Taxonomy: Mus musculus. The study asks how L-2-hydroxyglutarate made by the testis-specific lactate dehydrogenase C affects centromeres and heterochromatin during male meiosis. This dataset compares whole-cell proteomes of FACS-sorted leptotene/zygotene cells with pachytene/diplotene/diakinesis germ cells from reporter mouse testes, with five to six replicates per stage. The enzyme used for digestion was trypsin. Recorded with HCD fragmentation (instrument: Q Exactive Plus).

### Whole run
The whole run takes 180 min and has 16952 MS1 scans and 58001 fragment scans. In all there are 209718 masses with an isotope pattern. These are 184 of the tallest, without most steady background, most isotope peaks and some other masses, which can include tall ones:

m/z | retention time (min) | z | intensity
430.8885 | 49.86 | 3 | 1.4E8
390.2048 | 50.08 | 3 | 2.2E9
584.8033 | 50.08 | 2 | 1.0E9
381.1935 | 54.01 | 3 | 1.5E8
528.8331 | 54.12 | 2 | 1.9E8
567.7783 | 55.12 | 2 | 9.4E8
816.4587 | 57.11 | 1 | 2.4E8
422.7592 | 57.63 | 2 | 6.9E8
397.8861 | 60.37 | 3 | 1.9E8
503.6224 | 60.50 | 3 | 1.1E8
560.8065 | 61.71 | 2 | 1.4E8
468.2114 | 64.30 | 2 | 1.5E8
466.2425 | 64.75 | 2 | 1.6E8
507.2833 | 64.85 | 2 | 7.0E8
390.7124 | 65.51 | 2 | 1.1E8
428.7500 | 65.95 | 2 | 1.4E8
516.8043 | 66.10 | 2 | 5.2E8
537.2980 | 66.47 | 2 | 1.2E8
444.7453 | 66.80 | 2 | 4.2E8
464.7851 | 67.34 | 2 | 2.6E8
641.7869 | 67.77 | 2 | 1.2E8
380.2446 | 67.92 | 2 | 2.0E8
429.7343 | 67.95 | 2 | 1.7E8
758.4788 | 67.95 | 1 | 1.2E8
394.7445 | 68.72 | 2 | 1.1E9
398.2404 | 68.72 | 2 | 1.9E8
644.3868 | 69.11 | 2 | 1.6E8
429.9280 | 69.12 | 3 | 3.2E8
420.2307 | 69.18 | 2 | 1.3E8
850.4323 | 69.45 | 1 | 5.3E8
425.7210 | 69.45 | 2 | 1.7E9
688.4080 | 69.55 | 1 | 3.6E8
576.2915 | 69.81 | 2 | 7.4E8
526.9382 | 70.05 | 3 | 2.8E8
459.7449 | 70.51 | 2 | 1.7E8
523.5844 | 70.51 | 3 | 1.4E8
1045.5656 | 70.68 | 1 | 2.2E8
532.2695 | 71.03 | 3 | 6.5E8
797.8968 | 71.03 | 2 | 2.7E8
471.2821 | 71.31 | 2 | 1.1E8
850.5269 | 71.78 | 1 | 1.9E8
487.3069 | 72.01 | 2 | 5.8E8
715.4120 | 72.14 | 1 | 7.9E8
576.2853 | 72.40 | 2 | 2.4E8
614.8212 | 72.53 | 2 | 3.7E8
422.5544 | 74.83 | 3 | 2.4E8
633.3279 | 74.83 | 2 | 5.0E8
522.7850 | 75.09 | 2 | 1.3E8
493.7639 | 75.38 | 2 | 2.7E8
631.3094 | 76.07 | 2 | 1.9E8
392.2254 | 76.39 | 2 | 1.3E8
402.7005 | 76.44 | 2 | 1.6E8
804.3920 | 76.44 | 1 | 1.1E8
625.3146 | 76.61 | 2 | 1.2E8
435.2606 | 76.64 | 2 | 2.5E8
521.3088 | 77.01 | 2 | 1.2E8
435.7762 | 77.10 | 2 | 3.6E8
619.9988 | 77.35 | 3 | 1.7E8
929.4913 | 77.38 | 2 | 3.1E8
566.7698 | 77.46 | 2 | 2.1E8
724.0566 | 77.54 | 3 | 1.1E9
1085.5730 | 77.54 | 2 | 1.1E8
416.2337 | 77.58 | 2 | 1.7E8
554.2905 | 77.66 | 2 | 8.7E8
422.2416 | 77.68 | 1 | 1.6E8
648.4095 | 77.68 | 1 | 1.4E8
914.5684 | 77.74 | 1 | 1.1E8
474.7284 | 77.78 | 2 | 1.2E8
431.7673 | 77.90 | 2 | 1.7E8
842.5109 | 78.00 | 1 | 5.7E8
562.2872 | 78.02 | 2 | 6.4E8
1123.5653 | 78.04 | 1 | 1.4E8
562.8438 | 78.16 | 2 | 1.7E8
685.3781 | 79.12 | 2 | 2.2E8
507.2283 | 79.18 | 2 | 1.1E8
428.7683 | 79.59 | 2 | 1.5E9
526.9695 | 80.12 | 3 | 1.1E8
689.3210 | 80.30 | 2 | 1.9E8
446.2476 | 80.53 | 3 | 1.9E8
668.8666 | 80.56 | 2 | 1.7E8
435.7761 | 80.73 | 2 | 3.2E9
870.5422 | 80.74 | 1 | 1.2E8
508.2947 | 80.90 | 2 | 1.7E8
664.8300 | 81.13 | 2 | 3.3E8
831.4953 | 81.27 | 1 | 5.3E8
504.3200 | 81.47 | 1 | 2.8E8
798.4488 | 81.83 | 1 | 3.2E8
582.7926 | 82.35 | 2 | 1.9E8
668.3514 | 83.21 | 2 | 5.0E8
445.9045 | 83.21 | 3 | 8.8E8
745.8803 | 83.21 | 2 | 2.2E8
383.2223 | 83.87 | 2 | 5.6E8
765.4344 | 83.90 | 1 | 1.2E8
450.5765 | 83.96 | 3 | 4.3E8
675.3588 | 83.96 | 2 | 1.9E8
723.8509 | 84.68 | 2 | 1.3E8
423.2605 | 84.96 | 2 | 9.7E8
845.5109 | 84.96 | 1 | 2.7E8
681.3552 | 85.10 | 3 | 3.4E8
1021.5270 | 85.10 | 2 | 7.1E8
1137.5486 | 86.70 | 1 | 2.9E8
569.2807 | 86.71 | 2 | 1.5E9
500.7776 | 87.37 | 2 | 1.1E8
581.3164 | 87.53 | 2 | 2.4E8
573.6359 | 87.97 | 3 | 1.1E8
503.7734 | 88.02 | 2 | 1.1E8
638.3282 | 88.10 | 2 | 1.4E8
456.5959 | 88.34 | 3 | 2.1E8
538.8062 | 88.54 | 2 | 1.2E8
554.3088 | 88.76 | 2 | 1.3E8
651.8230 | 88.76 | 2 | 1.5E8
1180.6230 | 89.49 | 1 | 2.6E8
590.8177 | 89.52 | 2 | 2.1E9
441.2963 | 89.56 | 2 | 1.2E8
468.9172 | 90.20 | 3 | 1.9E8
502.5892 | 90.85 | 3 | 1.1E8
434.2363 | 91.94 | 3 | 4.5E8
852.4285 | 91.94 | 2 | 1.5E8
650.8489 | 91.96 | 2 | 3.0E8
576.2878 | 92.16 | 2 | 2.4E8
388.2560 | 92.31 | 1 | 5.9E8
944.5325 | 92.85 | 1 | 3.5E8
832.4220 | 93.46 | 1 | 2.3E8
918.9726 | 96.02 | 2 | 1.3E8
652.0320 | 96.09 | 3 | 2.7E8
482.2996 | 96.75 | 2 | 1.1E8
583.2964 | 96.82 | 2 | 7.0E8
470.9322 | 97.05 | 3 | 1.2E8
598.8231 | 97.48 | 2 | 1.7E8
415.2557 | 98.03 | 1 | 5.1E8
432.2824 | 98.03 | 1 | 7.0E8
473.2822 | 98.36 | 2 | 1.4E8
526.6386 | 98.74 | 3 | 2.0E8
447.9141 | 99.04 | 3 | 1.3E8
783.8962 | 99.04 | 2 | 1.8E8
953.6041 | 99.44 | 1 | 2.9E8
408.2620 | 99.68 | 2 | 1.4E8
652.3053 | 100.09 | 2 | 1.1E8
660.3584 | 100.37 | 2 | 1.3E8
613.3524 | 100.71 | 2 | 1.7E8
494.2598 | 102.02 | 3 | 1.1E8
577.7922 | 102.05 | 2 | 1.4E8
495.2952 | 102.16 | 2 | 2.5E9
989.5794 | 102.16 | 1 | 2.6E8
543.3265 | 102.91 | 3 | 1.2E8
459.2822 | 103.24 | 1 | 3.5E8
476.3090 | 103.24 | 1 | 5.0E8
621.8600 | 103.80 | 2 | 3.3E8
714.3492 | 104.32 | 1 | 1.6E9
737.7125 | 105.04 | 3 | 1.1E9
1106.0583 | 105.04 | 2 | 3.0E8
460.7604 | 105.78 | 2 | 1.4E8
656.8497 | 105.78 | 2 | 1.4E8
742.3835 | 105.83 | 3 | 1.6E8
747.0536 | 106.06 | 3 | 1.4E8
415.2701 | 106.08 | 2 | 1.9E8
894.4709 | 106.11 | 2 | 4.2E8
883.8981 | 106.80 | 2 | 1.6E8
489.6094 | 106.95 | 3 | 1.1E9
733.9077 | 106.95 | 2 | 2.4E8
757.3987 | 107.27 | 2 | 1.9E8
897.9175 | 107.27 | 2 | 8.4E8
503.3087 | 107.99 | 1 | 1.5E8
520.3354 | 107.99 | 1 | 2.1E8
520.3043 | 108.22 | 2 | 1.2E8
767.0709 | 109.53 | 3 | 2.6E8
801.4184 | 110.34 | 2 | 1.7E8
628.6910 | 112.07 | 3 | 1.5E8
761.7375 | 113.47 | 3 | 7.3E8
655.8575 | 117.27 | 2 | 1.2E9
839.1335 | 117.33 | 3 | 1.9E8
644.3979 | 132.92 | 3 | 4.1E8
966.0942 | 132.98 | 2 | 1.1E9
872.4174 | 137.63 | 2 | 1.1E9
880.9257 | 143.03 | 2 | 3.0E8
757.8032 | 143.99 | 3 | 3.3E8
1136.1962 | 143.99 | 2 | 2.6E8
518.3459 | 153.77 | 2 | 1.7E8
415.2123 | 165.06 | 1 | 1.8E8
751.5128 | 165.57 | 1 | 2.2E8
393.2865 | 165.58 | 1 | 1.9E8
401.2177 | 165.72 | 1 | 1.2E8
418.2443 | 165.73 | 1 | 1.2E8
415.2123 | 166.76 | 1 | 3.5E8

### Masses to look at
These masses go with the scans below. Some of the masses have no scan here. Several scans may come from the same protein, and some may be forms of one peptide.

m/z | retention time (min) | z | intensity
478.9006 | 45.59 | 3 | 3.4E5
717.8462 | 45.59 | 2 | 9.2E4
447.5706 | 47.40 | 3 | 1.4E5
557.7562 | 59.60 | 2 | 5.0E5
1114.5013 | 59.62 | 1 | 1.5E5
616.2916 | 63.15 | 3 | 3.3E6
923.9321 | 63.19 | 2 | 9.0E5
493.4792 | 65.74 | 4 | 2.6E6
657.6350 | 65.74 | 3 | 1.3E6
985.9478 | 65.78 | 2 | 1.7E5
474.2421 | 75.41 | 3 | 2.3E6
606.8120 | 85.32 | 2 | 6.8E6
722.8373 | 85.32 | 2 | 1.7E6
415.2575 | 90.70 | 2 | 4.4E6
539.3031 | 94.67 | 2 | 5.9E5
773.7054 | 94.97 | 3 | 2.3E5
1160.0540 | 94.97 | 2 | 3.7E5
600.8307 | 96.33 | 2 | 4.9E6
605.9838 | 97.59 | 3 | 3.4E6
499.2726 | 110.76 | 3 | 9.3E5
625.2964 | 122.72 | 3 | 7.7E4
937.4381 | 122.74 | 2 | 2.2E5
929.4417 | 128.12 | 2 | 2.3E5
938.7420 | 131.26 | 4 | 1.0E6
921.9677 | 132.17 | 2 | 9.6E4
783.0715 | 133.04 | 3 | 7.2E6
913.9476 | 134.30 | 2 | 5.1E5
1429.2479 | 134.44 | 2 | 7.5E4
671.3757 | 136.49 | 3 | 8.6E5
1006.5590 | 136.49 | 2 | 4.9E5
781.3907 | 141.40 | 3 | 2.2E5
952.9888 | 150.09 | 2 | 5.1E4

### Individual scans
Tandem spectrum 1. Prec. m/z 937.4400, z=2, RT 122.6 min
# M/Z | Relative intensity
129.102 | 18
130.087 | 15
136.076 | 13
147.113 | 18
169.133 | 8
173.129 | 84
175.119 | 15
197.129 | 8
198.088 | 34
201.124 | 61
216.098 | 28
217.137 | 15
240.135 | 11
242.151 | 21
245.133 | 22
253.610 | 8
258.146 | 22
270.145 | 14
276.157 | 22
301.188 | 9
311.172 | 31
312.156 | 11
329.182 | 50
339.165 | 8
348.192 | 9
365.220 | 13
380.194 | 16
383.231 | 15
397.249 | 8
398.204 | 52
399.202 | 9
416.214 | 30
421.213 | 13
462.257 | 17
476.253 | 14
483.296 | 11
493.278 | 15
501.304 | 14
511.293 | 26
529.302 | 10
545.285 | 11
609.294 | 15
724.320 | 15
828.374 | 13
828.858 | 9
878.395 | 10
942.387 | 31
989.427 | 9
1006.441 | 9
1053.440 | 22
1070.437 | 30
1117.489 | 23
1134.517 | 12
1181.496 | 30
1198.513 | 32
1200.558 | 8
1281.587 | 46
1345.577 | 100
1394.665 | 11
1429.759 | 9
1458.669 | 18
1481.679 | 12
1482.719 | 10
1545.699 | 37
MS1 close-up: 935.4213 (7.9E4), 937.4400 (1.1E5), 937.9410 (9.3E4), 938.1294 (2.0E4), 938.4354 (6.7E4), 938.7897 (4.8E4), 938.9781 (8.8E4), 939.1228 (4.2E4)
Leading candidate: SLQSLFQQW[Dioxidation]DM[Oxidation]SVEK
Est. probability: 90%
Next best: -
Ions assigned:
147.113 → y1
276.157 → y2
462.257 → y4
609.294 → y5
724.320 → y6
942.387 → y7
1070.437 → y8
1198.513 → y9
1345.577 → y10
1458.669 → y11
1545.699 → y12
201.124 → b2
329.182 → b3
416.214 → b4
529.302 → b5
129.102 → y1-H2O
130.087 → y1-NH3
258.146 → y2-H2O
878.395 → y7-CH4SO
1134.517 → y9-CH4SO
1394.665 → y11-CH4SO
828.374 → y13-H2O^2
828.858 → y13-NH3^2
311.172 → b3-H2O
312.156 → b3-NH3
398.204 → b4-H2O
511.293 → b5-H2O
173.129 → a2
301.188 → a3
501.304 → a5
198.088 → int. QS-H2O
216.098 → int. QS
242.151 → int. LQ
348.192 → int. SLF
476.253 → int. QSLF

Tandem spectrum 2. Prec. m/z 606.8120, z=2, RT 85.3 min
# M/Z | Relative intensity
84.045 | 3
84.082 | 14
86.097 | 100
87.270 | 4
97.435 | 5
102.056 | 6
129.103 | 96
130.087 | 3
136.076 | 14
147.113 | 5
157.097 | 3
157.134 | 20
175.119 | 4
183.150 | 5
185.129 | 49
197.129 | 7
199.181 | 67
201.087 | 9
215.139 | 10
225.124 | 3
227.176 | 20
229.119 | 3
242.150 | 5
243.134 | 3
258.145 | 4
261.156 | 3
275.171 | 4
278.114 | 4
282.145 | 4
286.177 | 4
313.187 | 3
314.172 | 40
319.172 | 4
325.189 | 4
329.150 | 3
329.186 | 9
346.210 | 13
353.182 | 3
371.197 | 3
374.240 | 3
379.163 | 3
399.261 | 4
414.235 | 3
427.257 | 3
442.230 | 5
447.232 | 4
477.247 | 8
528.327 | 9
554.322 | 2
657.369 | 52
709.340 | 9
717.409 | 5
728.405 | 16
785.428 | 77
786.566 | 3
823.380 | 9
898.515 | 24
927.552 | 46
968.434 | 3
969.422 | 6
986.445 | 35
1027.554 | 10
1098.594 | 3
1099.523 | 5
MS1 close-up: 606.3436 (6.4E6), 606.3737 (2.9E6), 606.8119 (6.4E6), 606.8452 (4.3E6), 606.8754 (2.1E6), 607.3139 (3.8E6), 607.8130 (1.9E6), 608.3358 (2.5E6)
Leading candidate: IIYNTMMAQK
Est. probability: 99%
Next best: -
Ions assigned:
147.113 → y1
275.171 → y2
346.210 → y3
477.247 → y4
709.340 → y6
823.380 → y7
986.445 → y8
1099.523 → y9
227.176 → b2
129.103 → y1-H2O
130.087 → y1-NH3
258.145 → y2-NH3
329.186 → y3-NH3
968.434 → y8-H2O
969.422 → y8-NH3
199.181 → a2
379.163 → int. YNT
84.045 → imm. Q-NH3
84.082 → imm. K-NH3
86.097 → imm. L/I
136.076 → imm. Y

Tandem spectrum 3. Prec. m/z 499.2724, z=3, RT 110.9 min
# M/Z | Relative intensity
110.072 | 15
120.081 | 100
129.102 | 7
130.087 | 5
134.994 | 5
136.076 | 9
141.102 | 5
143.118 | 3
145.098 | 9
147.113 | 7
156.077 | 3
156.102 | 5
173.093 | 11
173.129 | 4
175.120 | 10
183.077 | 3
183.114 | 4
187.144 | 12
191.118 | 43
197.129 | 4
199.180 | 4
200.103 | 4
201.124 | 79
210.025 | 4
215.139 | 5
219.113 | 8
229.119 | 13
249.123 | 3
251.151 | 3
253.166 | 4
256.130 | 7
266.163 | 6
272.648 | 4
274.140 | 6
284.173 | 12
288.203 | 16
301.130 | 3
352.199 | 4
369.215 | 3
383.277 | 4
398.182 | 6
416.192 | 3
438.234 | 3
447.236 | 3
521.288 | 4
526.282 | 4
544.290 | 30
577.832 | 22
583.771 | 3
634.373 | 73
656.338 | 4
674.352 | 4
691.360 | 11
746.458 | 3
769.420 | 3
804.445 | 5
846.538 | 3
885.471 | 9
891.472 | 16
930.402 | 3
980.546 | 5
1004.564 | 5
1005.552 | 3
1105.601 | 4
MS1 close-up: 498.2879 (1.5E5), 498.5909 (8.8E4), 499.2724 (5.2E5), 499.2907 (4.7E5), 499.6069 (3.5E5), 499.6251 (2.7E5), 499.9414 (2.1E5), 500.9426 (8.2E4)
Leading candidate: AFTATLSLFPYHK
Est. probability: 99%
Next best: -
Ions assigned:
147.113 → y1
284.173 → y2
447.236 → y3
544.290 → y4
272.648 → y4^2
691.360 → y5
804.445 → y6
891.472 → y7
1004.564 → y8
1105.601 → y9
219.113 → b2
129.102 → y1-H2O
130.087 → y1-NH3
266.163 → y2-H2O
526.282 → y4-H2O
674.352 → b7-H2O
191.118 → a2
145.098 → int. TA-CO
173.093 → int. TA
173.129 → int. LS-CO
183.114 → int. LS-H2O
187.144 → int. TL-CO
197.129 → int. TL-H2O
201.124 → int. LS
215.139 → int. TL
249.123 → int. FT
256.130 → int. TAT-H2O
274.140 → int. TAT
301.130 → int. YH
398.182 → int. PYH
110.072 → imm. H
120.081 → imm. F
136.076 → imm. Y

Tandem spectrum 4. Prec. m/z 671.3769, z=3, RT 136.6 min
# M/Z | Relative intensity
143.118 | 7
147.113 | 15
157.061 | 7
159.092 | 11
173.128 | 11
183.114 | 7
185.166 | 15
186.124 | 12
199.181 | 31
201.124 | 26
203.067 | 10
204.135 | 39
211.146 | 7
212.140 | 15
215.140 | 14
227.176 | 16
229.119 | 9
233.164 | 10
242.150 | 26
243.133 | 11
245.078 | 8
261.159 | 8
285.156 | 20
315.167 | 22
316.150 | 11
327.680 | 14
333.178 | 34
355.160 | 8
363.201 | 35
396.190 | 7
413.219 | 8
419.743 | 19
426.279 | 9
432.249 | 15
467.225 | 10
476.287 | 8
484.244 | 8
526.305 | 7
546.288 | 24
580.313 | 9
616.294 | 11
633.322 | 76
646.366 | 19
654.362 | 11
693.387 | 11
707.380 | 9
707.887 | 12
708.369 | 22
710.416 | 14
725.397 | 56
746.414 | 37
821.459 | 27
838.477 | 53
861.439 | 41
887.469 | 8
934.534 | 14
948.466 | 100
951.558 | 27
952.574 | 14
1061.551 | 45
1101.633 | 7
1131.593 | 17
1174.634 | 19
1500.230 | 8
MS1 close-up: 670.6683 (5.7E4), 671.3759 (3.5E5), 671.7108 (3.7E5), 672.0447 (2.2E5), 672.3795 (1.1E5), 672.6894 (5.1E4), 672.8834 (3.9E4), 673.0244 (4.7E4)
Leading candidate: LQNGLQALLISDLSNVEGK
Est. probability: 99%
Next best: -
Ions assigned:
147.113 → y1
204.135 → y2
333.178 → y3
432.249 → y4
546.288 → y5
633.322 → y6
746.414 → y7
861.439 → y8
948.466 → y9
1061.551 → y10
1174.634 → y11
242.150 → b2
413.219 → b4
526.305 → b5
654.362 → b6
725.397 → b7
838.477 → b8
951.558 → b9
186.124 → y2-H2O
315.167 → y3-H2O
316.150 → y3-NH3
616.294 → y6-NH3
396.190 → b4-NH3
707.380 → b7-H2O
708.369 → b7-NH3
821.459 → b8-NH3
934.534 → b9-NH3
173.128 → int. IS-CO
183.114 → int. IS-H2O
199.181 → int. LL-CO
201.124 → int. IS
203.067 → int. SD
227.176 → int. LL
229.119 → int. DL
285.156 → int. NGL

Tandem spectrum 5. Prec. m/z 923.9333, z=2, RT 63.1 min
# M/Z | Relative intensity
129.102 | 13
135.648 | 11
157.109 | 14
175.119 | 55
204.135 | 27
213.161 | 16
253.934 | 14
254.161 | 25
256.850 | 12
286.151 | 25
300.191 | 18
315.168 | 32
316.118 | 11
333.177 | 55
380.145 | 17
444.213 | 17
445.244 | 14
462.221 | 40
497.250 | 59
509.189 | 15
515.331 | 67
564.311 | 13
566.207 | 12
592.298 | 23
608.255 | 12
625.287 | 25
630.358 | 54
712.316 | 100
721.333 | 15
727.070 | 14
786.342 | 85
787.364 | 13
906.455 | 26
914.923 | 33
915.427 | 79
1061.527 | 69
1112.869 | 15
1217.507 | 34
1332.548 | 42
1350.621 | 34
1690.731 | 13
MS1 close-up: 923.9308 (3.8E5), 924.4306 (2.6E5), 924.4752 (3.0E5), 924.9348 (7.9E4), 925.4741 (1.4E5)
Leading candidate: RPQDSSDTQSDDVIQR
Est. probability: 90%
Next best: -
Ions assigned:
175.119 → y1
515.331 → y4
630.358 → y5
1061.527 → y9
1350.621 → y12
254.161 → b2
497.250 → b4
786.342 → b7
1217.507 → b11
1332.548 → b12
157.109 → y1-H2O
286.151 → y2-NH3
914.923 → precursor-H2O^2
915.427 → precursor-NH3^2
213.161 → int. VI

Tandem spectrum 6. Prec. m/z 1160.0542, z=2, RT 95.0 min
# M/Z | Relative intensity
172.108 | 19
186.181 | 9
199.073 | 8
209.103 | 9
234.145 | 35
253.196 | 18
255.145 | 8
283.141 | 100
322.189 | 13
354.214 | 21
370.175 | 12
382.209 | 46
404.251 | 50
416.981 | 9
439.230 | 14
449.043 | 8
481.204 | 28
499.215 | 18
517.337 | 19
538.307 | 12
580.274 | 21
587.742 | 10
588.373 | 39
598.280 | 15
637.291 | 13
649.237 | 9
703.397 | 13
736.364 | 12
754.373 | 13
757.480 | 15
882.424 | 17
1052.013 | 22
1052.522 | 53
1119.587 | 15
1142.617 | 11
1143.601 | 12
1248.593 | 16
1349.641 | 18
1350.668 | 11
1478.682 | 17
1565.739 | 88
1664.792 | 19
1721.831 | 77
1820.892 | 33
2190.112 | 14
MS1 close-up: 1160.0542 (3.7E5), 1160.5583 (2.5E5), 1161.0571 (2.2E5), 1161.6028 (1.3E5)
Leading candidate: ESPGQVGVSETENSSQDALGLSK
Est. probability: 99%
Next best: -
Ions assigned:
234.145 → y2
404.251 → y4
517.337 → y5
588.373 → y6
703.397 → y7
1248.593 → y12
1349.641 → y13
1478.682 → y14
1565.739 → y15
1664.792 → y16
1721.831 → y17
1820.892 → y18
1052.013 → y21^2
499.215 → b5
598.280 → b6
754.373 → b8
199.073 → b2-H2O
481.204 → b5-H2O
580.274 → b6-H2O
637.291 → b7-H2O
736.364 → b8-H2O
283.141 → int. PGQ
370.175 → int. SPGQ
382.209 → int. PGQV
439.230 → int. PGQVG
1052.522 → y21^2 iso1

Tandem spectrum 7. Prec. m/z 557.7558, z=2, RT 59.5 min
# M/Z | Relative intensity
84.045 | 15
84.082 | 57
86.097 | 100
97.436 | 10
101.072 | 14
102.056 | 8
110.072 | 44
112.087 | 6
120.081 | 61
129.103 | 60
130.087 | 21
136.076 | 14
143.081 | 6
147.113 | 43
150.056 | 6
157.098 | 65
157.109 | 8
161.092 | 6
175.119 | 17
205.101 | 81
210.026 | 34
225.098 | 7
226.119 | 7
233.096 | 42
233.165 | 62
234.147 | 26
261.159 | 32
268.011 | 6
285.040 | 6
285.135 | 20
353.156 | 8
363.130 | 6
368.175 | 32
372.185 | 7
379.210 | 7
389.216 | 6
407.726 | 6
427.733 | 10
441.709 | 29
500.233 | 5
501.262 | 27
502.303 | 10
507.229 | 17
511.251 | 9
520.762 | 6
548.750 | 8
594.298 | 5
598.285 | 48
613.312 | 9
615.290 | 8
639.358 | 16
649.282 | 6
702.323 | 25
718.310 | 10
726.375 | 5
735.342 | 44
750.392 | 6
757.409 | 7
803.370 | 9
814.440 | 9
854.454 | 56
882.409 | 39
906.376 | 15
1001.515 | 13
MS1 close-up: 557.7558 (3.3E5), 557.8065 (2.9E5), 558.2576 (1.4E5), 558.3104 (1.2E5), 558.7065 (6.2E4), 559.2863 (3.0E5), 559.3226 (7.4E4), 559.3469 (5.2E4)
Leading candidate: TMFHSNYSK
Est. probability: 99%
Next best: -
Ions assigned:
147.113 → y1
234.147 → y2
511.251 → y4
598.285 → y5
735.342 → y6
368.175 → y6^2
882.409 → y7
441.709 → y7^2
507.229 → y8^2
233.096 → b2
129.103 → y1-H2O
130.087 → y1-NH3
205.101 → a2
548.750 → precursor-H2O^2
225.098 → int. HS
285.135 → int. FH
84.082 → imm. K-NH3
110.072 → imm. H
120.081 → imm. F
136.076 → imm. Y

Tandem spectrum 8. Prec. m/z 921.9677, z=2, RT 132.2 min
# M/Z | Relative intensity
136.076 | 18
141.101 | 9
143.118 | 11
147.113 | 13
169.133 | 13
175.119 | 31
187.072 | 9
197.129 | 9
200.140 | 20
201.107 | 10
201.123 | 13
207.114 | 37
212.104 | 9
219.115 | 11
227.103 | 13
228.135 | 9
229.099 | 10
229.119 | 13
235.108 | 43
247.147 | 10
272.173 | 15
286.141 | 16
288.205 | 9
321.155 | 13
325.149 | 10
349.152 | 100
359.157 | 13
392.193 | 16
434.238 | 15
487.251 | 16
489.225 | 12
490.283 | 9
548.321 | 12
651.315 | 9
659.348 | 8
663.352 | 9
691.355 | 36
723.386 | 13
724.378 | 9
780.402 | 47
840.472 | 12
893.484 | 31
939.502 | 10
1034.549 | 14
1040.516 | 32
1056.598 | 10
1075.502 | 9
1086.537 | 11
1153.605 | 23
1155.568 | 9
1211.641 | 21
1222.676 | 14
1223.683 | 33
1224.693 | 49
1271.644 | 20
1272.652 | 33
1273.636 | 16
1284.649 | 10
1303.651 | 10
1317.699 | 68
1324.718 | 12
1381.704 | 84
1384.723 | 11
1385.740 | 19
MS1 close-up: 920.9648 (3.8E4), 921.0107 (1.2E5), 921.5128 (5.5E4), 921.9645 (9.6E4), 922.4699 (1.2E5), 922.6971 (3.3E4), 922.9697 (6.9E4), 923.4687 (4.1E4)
Leading candidate: SFNLPMLM[Oxidation]LGGGGYTIR
Est. probability: 99%
Next best: -
Ions assigned:
175.119 → y1
288.205 → y2
723.386 → y7
780.402 → y8
893.484 → y9
1040.516 → y10
1153.605 → y11
1284.649 → y12
1381.704 → y13
691.355 → y13^2
235.108 → b2
349.152 → b3
1317.699 → y13-CH4SO
207.114 → a2
321.155 → a3
200.140 → int. NL-CO
201.107 → int. PM-CO
228.135 → int. NL
229.099 → int. PM
489.225 → int. PMLM[Oxidation]
136.076 → imm. Y

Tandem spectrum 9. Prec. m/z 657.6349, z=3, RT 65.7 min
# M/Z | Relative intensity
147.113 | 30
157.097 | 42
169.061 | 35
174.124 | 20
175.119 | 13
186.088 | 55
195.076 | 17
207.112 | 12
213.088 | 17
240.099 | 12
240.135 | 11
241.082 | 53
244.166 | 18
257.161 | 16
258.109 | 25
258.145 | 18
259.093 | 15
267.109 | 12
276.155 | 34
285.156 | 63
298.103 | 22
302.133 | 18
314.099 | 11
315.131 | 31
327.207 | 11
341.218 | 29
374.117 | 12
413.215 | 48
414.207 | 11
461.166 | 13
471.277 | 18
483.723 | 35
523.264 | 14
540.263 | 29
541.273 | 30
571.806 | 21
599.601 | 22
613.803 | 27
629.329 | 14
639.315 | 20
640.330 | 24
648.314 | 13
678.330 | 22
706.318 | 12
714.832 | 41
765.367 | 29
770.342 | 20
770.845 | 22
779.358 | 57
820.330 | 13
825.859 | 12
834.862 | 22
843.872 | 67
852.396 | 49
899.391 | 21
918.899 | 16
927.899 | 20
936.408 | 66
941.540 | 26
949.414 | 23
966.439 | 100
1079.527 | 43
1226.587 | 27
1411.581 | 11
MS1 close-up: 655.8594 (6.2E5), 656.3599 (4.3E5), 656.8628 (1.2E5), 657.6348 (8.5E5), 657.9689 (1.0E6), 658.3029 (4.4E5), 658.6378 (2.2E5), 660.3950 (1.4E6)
Leading candidate: VGQEEDSFINSSHQHEK
Est. probability: 99%
Next best: -
Ions assigned:
147.113 → y1
276.155 → y2
413.215 → y3
207.112 → y3^2
541.273 → y4
678.330 → y5
765.367 → y6
852.396 → y7
966.439 → y8
483.723 → y8^2
1079.527 → y9
540.263 → y9^2
1226.587 → y10
613.803 → y10^2
714.832 → y12^2
779.358 → y13^2
843.872 → y14^2
936.408 → y16^2
157.097 → b2
285.156 → b3
258.145 → y2-H2O
523.264 → y4-H2O
949.414 → y8-NH3
648.314 → y11-H2O^2
706.318 → y12-NH3^2
770.342 → y13-H2O^2
834.862 → y14-H2O^2
899.391 → y15-NH3^2
927.899 → y16-NH3^2
770.845 → b14-H2O^2
257.161 → a3
186.088 → int. GQ
240.099 → int. QE-H2O
241.082 → int. EE-H2O
258.109 → int. QE
259.093 → int. EE
267.109 → int. HE
315.131 → int. GQE
374.117 → int. EED

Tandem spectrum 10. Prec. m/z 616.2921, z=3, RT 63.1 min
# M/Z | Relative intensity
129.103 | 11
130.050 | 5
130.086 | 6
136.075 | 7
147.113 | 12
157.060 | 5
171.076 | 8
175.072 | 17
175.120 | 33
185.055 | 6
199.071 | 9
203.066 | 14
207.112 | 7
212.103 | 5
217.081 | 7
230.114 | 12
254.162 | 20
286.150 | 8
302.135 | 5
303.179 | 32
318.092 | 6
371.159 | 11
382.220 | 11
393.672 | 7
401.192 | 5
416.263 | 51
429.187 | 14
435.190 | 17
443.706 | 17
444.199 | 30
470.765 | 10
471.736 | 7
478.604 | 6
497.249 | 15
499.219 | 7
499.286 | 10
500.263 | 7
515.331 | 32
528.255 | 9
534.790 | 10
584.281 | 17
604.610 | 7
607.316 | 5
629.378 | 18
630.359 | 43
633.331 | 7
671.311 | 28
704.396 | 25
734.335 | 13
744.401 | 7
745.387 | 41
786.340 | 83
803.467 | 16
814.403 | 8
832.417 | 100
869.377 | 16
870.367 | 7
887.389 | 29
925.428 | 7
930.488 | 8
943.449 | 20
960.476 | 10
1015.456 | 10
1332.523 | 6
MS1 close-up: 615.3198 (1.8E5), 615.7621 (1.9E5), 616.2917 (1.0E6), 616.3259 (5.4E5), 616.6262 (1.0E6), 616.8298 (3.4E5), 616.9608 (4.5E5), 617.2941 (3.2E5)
The same neutral mass as scan 5, at another charge and at about the same time. Recurring here: that scan's b2, b4, b7, b12, y1, y4 and y5.
Leading candidate: RPQDSSDTQSDDVIQR
Est. probability: 99%
Next best: -
Ions assigned:
175.120 → y1
303.179 → y2
416.263 → y3
515.331 → y4
630.359 → y5
745.387 → y6
832.417 → y7
960.476 → y8
254.162 → b2
382.220 → b3
497.249 → b4
584.281 → b5
671.311 → b6
786.340 → b7
393.672 → b7^2
887.389 → b8
444.199 → b8^2
1015.456 → b9
1332.523 → b12
286.150 → y2-NH3
814.403 → y7-H2O
943.449 → y8-NH3
471.736 → y8-H2O^2
869.377 → b8-H2O
870.367 → b8-NH3
435.190 → b8-H2O^2
499.219 → b9-H2O^2
157.060 → int. SS-H2O
175.072 → int. SS
185.055 → int. DS-H2O
199.071 → int. DT-H2O
203.066 → int. DS
212.103 → int. TQ-H2O
217.081 → int. DT
230.114 → int. TQ
318.092 → int. SDD

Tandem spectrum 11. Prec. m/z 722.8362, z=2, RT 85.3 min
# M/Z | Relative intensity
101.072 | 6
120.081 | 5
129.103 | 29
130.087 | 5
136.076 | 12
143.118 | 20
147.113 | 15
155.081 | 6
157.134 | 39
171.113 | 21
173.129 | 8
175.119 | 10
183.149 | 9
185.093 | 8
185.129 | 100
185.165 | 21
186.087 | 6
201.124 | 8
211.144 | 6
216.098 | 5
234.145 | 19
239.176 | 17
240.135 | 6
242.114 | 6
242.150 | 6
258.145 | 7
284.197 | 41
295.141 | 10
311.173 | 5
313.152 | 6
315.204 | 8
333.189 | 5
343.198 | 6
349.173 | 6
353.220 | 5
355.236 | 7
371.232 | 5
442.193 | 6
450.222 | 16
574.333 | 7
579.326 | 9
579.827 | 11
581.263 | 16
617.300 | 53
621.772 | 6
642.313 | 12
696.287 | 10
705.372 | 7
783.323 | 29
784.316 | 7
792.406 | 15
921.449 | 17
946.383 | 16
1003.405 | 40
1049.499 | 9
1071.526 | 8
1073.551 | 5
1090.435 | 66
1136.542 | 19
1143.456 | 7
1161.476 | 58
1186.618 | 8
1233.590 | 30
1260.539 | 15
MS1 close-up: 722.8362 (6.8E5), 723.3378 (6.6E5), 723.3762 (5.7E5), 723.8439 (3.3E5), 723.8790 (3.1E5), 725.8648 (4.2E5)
Leading candidate: LAVASGYSDMTDSK
Est. probability: 99%
Next best: -
Ions assigned:
147.113 → y1
234.145 → y2
349.173 → y3
450.222 → y4
581.263 → y5
696.287 → y6
783.323 → y7
946.383 → y8
1003.405 → y9
1090.435 → y10
1161.476 → y11
1260.539 → y12
185.129 → b2
284.197 → b3
355.236 → b4
129.103 → y1-H2O
130.087 → y1-NH3
1143.456 → y11-H2O
621.772 → y12-H2O^2
157.134 → a2
143.118 → int. AV-CO
171.113 → int. AV
216.098 → int. ASG
240.135 → int. VAS-H2O
242.150 → int. AVA
258.145 → int. VAS
136.076 → imm. Y
Likely interfering peptide: VIPSQESMQLASR/2 at m/z 723.38, with y1 175.119, y3 333.189, y5 574.333, y6 705.372, y7 792.406, y8 921.449, y10 1136.542, y11 1233.590

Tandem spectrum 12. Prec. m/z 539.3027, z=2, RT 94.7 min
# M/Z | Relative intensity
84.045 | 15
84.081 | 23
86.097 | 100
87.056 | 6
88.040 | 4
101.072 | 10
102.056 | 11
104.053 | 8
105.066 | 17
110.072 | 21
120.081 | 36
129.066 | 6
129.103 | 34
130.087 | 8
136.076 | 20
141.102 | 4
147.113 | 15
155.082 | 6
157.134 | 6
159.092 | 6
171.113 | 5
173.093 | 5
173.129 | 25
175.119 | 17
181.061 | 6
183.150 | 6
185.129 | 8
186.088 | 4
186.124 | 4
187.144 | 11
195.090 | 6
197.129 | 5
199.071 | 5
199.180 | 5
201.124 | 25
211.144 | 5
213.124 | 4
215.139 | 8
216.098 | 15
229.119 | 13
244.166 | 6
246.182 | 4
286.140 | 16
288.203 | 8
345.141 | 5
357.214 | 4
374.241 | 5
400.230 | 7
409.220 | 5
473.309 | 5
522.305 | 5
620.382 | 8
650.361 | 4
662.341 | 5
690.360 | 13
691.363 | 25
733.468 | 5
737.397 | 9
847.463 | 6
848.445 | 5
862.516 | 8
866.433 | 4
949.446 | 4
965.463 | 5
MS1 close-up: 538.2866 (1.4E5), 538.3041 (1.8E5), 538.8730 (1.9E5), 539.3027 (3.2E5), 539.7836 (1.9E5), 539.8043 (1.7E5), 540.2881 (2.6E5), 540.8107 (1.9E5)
Leading candidate: SQEIFVNLK
Est. probability: 99%
Next best: -
Ions assigned:
147.113 → y1
374.241 → y3
473.309 → y4
620.382 → y5
733.468 → y6
216.098 → b2
345.141 → b3
129.103 → y1-H2O
130.087 → y1-NH3
357.214 → y3-NH3
199.071 → b2-NH3
84.045 → imm. E-H2O
84.081 → imm. K-NH3
86.097 → imm. L/I
87.056 → imm. N
101.072 → imm. Q
102.056 → imm. E
120.081 → imm. F

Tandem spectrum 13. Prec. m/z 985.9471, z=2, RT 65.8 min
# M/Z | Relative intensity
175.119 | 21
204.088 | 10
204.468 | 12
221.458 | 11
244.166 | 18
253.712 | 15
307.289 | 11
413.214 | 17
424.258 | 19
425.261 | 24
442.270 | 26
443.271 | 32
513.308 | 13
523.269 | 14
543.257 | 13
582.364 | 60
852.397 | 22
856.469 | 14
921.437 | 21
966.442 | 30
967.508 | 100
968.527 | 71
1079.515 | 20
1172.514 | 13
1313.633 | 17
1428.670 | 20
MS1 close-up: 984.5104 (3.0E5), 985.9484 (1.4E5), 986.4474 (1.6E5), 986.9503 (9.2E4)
Same neutral mass as scan 9, at another charge and at about the same time. The peaks in common include that scan's y3, y7, y8 and y9.
Leading candidate: VGQEEDSFINSSHQHEK
Est. probability: 90%
Next best: -
Ions assigned:
413.214 → y3
852.397 → y7
966.442 → y8
1079.515 → y9
1313.633 → y11
1428.670 → y12
523.269 → y4-H2O

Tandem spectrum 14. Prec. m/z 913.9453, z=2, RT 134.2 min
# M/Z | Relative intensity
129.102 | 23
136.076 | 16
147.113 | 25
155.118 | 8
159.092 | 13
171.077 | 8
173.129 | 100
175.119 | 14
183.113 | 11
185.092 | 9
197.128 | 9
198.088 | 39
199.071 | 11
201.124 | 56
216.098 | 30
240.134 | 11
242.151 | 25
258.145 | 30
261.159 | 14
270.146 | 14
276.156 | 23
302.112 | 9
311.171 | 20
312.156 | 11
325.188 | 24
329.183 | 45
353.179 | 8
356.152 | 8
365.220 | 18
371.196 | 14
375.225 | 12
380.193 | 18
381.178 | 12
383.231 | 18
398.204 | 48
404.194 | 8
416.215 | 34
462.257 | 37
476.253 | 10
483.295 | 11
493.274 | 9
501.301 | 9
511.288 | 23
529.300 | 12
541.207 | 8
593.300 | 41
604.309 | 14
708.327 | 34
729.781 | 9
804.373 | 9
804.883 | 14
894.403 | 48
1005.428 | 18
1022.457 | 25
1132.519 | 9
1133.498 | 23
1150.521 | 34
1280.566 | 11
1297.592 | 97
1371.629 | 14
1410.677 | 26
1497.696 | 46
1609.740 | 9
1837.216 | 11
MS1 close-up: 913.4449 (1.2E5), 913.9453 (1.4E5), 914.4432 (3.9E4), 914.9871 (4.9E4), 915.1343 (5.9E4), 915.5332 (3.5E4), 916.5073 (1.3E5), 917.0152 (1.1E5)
Leading candidate: SLQSLFQQWDMSVEK via the M+1 peak
Est. probability: 99%
Next best: -
Ions assigned:
147.113 → y1
276.156 → y2
375.225 → y3
462.257 → y4
593.300 → y5
708.327 → y6
894.403 → y7
1022.457 → y8
1150.521 → y9
1297.592 → y10
1410.677 → y11
1497.696 → y12
201.124 → b2
329.183 → b3
416.215 → b4
529.300 → b5
129.102 → y1-H2O
258.145 → y2-H2O
1005.428 → y8-NH3
1132.519 → y9-H2O
1133.498 → y9-NH3
1280.566 → y10-NH3
183.113 → b2-H2O
311.171 → b3-H2O
312.156 → b3-NH3
398.204 → b4-H2O
511.288 → b5-H2O
173.129 → a2
501.301 → a5
198.088 → int. QS-H2O
216.098 → int. QS
242.151 → int. LQ
261.159 → int. LF
302.112 → int. WD
404.194 → int. FQQ
476.253 → int. QSLF
159.092 → imm. W

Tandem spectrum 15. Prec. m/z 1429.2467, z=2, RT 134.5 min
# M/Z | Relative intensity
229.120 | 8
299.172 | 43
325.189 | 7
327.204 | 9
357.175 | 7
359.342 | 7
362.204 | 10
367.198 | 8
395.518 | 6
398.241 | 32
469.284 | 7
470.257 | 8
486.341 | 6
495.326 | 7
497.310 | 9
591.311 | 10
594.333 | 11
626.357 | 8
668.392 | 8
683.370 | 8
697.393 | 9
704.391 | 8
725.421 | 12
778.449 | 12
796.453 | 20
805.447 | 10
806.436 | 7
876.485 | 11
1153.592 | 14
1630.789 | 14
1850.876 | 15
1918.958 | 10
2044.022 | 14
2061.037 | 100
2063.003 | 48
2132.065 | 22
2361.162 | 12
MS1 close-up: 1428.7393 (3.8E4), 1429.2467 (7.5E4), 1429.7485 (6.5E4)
Leading candidate: GIQVVDLAPLGYNYTVNYATLTQTNK via the M+1 peak
Est. probability: 99%
Next best: -
Ions assigned:
362.204 → y3
591.311 → y5
704.391 → y6
805.447 → y7
876.485 → y8
1153.592 → y10
1630.789 → y14
1850.876 → y16
2061.037 → y18
2132.065 → y19
299.172 → b3
398.241 → b4
497.310 → b5
725.421 → b7
796.453 → b8
2044.022 → y18-NH3
594.333 → b6-H2O
778.449 → b8-H2O
229.120 → int. DL
327.204 → int. QVV

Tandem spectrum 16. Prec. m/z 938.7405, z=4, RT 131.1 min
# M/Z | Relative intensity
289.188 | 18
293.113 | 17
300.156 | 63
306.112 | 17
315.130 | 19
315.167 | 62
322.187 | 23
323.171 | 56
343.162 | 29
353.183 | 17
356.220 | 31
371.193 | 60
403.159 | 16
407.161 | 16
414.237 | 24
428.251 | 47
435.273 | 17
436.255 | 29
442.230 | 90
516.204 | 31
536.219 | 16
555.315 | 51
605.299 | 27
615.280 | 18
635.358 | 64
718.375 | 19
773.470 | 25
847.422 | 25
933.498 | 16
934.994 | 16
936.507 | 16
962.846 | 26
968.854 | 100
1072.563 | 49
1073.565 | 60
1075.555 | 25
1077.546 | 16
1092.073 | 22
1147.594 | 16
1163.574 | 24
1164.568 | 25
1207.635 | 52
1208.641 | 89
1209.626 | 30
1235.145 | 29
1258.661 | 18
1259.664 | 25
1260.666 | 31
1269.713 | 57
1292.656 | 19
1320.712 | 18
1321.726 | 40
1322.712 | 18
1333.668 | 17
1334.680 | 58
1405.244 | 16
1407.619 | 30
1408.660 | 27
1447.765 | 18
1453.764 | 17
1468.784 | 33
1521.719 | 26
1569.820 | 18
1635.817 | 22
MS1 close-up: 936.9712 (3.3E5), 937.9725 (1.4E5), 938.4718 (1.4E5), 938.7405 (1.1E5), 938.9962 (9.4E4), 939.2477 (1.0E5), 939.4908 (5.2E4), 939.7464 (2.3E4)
Leading candidate: AEVAAIYEPPQIGTQNSLELLEDPKAEVVDEIAAK via the M+1 peak
Est. probability: 80%
Next best: AEVAAIYEPPQ[Deamidated]IGTQNSLELLEDPKAEVVDEIAAK (5%)
Ions assigned (top candidate):
289.188 → y3
1269.713 → y12
635.358 → y12^2
934.994 → y17^2
1092.073 → y20^2
1235.145 → y23^2
936.507 → y26^3
968.854 → y27^3
300.156 → b3
371.193 → b4
442.230 → b5
555.315 → b6
718.375 → b7
847.422 → b8
1147.594 → y21-NH3^2
353.183 → b4-H2O
414.237 → a5
315.167 → int. NSL
323.171 → int. PPQ
356.220 → int. LEL
428.251 → int. KAEV
436.255 → int. PPQI

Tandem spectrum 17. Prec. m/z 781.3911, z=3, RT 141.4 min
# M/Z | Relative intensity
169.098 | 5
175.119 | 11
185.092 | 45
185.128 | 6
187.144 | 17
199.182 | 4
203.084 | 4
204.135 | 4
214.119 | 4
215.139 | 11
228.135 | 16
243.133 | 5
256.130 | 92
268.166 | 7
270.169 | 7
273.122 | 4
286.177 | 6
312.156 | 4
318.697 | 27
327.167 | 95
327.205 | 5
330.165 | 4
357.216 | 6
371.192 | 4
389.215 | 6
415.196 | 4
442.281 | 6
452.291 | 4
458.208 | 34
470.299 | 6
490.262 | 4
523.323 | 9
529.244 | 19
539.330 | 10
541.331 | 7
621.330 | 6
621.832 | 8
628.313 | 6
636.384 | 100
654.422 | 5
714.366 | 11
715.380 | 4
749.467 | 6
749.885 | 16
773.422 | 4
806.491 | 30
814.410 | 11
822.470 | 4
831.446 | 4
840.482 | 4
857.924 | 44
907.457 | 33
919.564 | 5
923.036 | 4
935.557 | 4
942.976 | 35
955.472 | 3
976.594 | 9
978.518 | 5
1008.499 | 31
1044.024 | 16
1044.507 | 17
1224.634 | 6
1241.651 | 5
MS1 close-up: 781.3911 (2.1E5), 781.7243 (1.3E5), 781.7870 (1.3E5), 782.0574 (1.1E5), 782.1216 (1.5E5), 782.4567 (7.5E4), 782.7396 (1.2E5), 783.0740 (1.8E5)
Leading candidate: [Acetyl]-AAAAMAVSEAWPELELAERER
Est. probability: 99%
Next best: -
Ions assigned:
175.119 → y1
773.422 → y6
1241.651 → y10
621.330 → y10^2
714.366 → y11^2
749.885 → y12^2
814.410 → y13^2
857.924 → y14^2
907.457 → y15^2
942.976 → y16^2
1008.499 → y17^2
1044.024 → y18^2
185.092 → b2
256.130 → b3
327.167 → b4
458.208 → b5
529.244 → b6
628.313 → b7
1224.634 → y10-NH3
228.135 → a3
185.128 → int. LA
203.084 → int. AM
214.119 → int. AAA
215.139 → int. EL-CO
243.133 → int. EL
415.196 → int. ERE
621.832 → y10^2 iso1

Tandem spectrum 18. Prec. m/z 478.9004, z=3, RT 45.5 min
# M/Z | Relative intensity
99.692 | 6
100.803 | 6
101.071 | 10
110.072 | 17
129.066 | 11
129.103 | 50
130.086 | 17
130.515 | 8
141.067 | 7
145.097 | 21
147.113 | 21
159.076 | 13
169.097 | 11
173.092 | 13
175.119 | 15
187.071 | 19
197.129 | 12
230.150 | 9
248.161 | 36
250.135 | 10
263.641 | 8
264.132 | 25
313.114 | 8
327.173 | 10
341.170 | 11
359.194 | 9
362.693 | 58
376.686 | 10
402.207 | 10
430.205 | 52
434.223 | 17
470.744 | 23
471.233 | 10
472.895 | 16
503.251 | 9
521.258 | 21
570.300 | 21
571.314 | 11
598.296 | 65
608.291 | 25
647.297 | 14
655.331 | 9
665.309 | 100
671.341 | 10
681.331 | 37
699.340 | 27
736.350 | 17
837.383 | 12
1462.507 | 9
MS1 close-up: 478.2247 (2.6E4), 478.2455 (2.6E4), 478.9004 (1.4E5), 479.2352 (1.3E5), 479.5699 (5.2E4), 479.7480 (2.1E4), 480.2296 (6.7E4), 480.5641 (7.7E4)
Leading candidate: DRGTPATAGSSGETK
Est. probability: 99%
Next best: -
Ions assigned:
147.113 → y1
248.161 → y2
434.223 → y4
521.258 → y5
608.291 → y6
665.309 → y7
736.350 → y8
837.383 → y9
503.251 → y11^2
430.205 → b4
264.132 → b5^2
598.296 → b6
699.340 → b7
129.103 → y1-H2O
130.086 → y1-NH3
230.150 → y2-H2O
359.194 → y3-H2O
647.297 → y7-H2O
681.331 → b7-H2O
341.170 → b7-H2O^2
376.686 → b8-H2O^2
402.207 → a4
570.300 → a6
472.895 → precursor-H2O^3
101.071 → int. AG-CO
129.066 → int. AG
141.067 → int. GT-H2O
145.097 → int. AT-CO
159.076 → int. GT
169.097 → int. PA
173.092 → int. AT
187.071 → int. GE

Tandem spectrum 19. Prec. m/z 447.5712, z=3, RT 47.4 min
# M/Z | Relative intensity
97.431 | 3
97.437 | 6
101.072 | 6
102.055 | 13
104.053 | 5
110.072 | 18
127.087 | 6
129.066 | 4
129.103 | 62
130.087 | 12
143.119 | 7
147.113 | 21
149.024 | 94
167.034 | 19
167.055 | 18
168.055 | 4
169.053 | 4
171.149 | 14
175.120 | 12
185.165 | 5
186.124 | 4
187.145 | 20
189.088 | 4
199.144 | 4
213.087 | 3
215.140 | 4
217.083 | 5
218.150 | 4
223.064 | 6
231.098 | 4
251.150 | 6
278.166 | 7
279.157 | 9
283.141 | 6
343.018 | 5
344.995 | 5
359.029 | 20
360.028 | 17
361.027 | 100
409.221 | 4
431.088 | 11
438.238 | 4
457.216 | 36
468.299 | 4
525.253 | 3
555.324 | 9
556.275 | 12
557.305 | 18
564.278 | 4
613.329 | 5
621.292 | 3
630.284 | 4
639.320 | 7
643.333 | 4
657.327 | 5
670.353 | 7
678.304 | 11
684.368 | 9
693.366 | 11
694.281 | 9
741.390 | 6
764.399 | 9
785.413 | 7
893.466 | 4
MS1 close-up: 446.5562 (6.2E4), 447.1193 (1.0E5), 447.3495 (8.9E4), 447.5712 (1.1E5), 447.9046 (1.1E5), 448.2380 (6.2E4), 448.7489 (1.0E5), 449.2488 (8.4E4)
Leading candidate: RQGDVTESHLAK
Est. probability: 99%
Next best: -
Ions assigned:
147.113 → y1
218.150 → y2
468.299 → y4
555.324 → y5
278.166 → y5^2
684.368 → y6
785.413 → y7
457.216 → b4
657.327 → b6
129.103 → y1-H2O
130.087 → y1-NH3
639.320 → b6-H2O
101.072 → imm. Q
102.055 → imm. E
110.072 → imm. H

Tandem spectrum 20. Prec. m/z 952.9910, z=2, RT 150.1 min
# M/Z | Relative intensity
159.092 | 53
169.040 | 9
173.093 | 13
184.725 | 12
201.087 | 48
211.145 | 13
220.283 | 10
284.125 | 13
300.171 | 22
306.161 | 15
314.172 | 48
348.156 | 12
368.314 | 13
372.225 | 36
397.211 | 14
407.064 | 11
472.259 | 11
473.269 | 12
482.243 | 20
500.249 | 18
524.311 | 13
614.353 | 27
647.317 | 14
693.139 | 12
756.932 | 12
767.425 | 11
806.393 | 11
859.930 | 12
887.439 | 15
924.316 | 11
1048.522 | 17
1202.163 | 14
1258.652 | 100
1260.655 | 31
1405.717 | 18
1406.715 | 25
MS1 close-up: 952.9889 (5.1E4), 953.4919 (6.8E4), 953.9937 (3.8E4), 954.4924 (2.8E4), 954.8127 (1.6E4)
Leading candidate: EALWFPLLEAMMTPQK
Est. probability: 99%
Next best: -
Ions assigned:
372.225 → y3
473.269 → y4
806.393 → y7
1048.522 → y9
1258.652 → y11
1405.717 → y12
201.087 → b2
314.172 → b3
500.249 → b4
647.317 → b5
482.243 → b4-H2O
173.093 → a2
472.259 → a4
211.145 → int. PL
300.171 → int. LW
524.311 → int. PLLEA
159.092 → imm. W
1406.715 → y12 iso1

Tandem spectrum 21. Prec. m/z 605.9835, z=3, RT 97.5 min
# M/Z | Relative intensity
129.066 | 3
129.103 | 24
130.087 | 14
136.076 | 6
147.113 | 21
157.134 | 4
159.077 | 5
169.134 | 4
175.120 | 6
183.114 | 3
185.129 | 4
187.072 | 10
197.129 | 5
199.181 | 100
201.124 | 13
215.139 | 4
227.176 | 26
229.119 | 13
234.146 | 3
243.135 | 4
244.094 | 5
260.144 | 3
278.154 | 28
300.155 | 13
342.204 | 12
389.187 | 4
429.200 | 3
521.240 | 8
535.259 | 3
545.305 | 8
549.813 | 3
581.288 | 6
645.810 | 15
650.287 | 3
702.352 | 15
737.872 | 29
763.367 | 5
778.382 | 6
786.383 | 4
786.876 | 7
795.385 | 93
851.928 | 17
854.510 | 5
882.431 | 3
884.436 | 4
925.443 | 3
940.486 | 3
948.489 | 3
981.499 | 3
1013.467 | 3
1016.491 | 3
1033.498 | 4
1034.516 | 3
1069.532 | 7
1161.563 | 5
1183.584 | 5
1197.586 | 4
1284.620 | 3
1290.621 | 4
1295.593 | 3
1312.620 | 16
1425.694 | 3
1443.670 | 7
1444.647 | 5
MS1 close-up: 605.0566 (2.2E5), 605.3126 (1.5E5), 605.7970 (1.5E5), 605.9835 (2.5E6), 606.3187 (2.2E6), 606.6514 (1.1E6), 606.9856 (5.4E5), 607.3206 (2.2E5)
Leading candidate: LLDALEQNRLENEMK
Est. probability: 99%
Next best: -
Ions assigned:
147.113 → y1
278.154 → y2
521.240 → y4
650.287 → y5
763.367 → y6
1161.563 → y9
581.288 → y9^2
1290.621 → y10
645.810 → y10^2
702.352 → y11^2
737.872 → y12^2
795.385 → y13^2
851.928 → y14^2
227.176 → b2
342.204 → b3
129.103 → y1-H2O
130.087 → y1-NH3
260.144 → y2-H2O
389.187 → y3-H2O
1016.491 → y8-NH3
786.383 → y13-H2O^2
786.876 → y13-NH3^2
199.181 → a2
157.134 → int. AL-CO
159.077 → int. DA-CO
185.129 → int. AL
187.072 → int. DA
201.124 → int. LD-CO
215.139 → int. LE-CO
229.119 → int. LD
243.135 → int. LE
244.094 → int. EN
300.155 → int. LDA
429.200 → int. DALE

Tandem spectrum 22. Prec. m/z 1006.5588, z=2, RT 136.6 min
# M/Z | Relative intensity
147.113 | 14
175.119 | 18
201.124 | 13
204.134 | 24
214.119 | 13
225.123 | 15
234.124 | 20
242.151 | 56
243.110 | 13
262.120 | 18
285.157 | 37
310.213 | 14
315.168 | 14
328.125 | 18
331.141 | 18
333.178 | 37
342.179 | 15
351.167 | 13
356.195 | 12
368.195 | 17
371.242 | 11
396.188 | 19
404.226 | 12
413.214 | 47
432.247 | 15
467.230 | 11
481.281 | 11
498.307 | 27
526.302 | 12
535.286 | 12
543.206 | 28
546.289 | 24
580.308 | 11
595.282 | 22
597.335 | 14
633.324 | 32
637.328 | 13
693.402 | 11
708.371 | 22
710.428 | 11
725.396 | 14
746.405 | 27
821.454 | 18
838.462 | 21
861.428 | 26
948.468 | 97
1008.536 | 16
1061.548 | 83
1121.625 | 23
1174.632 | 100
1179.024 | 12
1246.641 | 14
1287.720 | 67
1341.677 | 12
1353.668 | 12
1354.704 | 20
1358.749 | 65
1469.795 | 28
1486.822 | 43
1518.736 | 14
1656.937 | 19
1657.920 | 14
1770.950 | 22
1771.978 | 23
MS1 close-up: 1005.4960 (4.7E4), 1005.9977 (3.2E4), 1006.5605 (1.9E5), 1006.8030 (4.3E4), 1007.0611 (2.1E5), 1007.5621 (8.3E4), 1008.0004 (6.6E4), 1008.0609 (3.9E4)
Same neutral mass as scan 4, at another charge and at about the same time. Shared peaks include scan 4's y4, y5, y6, y7, y8, y9, y10 and y11.
Leading candidate: LQNGLQALLISDLSNVEGK
Est. probability: 99%
Next best: -
Ions assigned:
147.113 → y1
204.134 → y2
333.178 → y3
432.247 → y4
546.289 → y5
633.324 → y6
746.405 → y7
861.428 → y8
948.468 → y9
1061.548 → y10
1174.632 → y11
1287.720 → y12
1358.749 → y13
1486.822 → y14
1656.937 → y16
1770.950 → y17
242.151 → b2
356.195 → b3
413.214 → b4
526.302 → b5
725.396 → b7
315.168 → y3-H2O
1469.795 → y14-NH3
225.123 → b2-NH3
396.188 → b4-NH3
637.328 → b6-NH3
708.371 → b7-NH3
821.454 → b8-NH3
498.307 → a5
201.124 → int. IS
214.119 → int. NV
243.110 → int. QN
285.157 → int. NGL

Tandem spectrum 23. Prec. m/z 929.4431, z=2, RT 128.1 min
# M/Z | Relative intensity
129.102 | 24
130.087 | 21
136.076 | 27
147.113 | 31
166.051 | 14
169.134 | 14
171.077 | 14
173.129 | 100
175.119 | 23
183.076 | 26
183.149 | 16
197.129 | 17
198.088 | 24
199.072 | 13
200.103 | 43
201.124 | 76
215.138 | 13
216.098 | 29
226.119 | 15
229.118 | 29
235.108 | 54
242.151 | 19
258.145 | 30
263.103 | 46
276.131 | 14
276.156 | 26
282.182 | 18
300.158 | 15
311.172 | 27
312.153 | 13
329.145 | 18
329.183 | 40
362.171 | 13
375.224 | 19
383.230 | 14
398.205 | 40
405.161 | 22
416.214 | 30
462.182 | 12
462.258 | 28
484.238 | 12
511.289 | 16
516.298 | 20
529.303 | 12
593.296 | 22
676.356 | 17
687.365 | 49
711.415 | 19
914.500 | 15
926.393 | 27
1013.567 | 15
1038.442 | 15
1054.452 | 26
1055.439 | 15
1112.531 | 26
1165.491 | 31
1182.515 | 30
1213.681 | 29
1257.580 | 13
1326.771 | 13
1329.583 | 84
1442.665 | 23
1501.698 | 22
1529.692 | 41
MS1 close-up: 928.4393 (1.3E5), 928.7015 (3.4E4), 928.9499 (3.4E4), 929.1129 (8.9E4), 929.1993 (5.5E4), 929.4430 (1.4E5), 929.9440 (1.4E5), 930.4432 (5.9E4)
Compared with scan 1, the neutral mass is about 15.99 Da lighter. The peaks in common include scan 1's b2, b3, b4, b5, y1, y2 and y4. Shifted by that mass: that scan's y5 to 593.296, y7 to 926.393, y8 to 1054.452, y9 to 1182.515, y10 to 1329.583.
Leading candidate: SLQSLFQQW[Dioxidation]DMSVEK
Est. probability: 85%
Next best: none of these (15%)
Ions assigned:
147.113 → y1
276.156 → y2
375.224 → y3
462.258 → y4
593.296 → y5
926.393 → y7
1054.452 → y8
1182.515 → y9
1329.583 → y10
1442.665 → y11
1529.692 → y12
201.124 → b2
329.183 → b3
416.214 → b4
529.303 → b5
129.102 → y1-H2O
130.087 → y1-NH3
258.145 → y2-H2O
1165.491 → y9-NH3
311.172 → b3-H2O
312.153 → b3-NH3
398.205 → b4-H2O
511.289 → b5-H2O
173.129 → a2
198.088 → int. QS-H2O
216.098 → int. QS
229.118 → int. VE
242.151 → int. LQ

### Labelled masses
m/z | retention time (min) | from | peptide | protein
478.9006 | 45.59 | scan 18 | DRGTPATAGSSGETK | Rfc4
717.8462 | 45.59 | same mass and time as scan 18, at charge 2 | DRGTPATAGSSGETK | Rfc4
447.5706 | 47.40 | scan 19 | RQGDVTESHLAK | Predicted gene 1140 (A2BH01)
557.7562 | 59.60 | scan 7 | TMFHSNYSK | Predicted gene 1140 (A2BH01)
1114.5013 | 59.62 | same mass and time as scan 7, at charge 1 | TMFHSNYSK | Predicted gene 1140 (A2BH01)
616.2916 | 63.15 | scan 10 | RPQDSSDTQSDDVIQR | Predicted gene 1140 (A2BH01)
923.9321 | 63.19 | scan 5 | RPQDSSDTQSDDVIQR | Predicted gene 1140 (A2BH01)
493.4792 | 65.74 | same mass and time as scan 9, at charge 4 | VGQEEDSFINSSHQHEK | Predicted gene 1140 (A2BH01)
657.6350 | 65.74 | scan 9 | VGQEEDSFINSSHQHEK | Predicted gene 1140 (A2BH01)
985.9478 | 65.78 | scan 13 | VGQEEDSFINSSHQHEK | Predicted gene 1140 (A2BH01)
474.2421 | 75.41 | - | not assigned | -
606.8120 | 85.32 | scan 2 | IIYNTMMAQK | Predicted gene 1140 (A2BH01)
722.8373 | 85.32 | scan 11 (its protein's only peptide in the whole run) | LAVASGYSDMTDSK | Dtx2 (rests on one peptide)
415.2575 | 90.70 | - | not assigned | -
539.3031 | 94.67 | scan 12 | SQEIFVNLK | Nuf2
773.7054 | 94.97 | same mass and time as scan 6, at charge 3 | ESPGQVGVSETENSSQDALGLSK | Ppfia1
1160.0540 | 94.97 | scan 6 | ESPGQVGVSETENSSQDALGLSK | Ppfia1
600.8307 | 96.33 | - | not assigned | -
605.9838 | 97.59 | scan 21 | LLDALEQNRLENEMK | Predicted gene 1140 (A2BH01)
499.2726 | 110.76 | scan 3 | AFTATLSLFPYHK | Nrdc
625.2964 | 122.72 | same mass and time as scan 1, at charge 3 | SLQSLFQQW[Dioxidation]DM[Oxidation]SVEK | Predicted gene 1140 (A2BH01)
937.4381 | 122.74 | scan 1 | SLQSLFQQW[Dioxidation]DM[Oxidation]SVEK | Predicted gene 1140 (A2BH01)
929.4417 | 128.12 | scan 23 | SLQSLFQQW[Dioxidation]DMSVEK | Predicted gene 1140 (A2BH01)
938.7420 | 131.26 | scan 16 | AEVAAIYEPPQIGTQNSLELLEDPKAEVVDEIAAK via the M+1 peak (modification uncertain) | Nploc4
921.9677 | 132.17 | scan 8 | SFNLPMLM[Oxidation]LGGGGYTIR | Hdac1
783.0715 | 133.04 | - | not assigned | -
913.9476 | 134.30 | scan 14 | SLQSLFQQWDMSVEK via the M+1 peak | Predicted gene 1140 (A2BH01)
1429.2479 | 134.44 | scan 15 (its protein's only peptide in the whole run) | GIQVVDLAPLGYNYTVNYATLTQTNK via the M+1 peak | Dtx2 (rests on one peptide)
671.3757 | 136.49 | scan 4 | LQNGLQALLISDLSNVEGK | Nrdc
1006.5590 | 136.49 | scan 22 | LQNGLQALLISDLSNVEGK | Nrdc
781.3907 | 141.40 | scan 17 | [Acetyl]-AAAAMAVSEAWPELELAERER | Lrrc47
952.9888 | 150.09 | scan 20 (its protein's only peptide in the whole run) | EALWFPLLEAMMTPQK | Vps8 (rests on one peptide)

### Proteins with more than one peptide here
- Scans 1, 2, 5, 7, 9, 10, 13, 14, 19, 21 and 23: 7 peptides of Predicted gene 1140 (Gm14692, A2BH01). These scans cover residues 15-30, 70-81, 112-162 and 188-202 of its 229 residues.
- Scans 3, 4 and 22: 2 peptides of Nardilysin (Nrdc, Q8BHG1). These scans cover residues 115-133 and 1146-1158 of its 1161 residues.
- Scans 11 and 15: 2 peptides of Probable E3 ubiquitin-protein ligase DTX2 (Dtx2, Q8R3P2). These scans cover residues 139-164 and 416-429 of its 619 residues.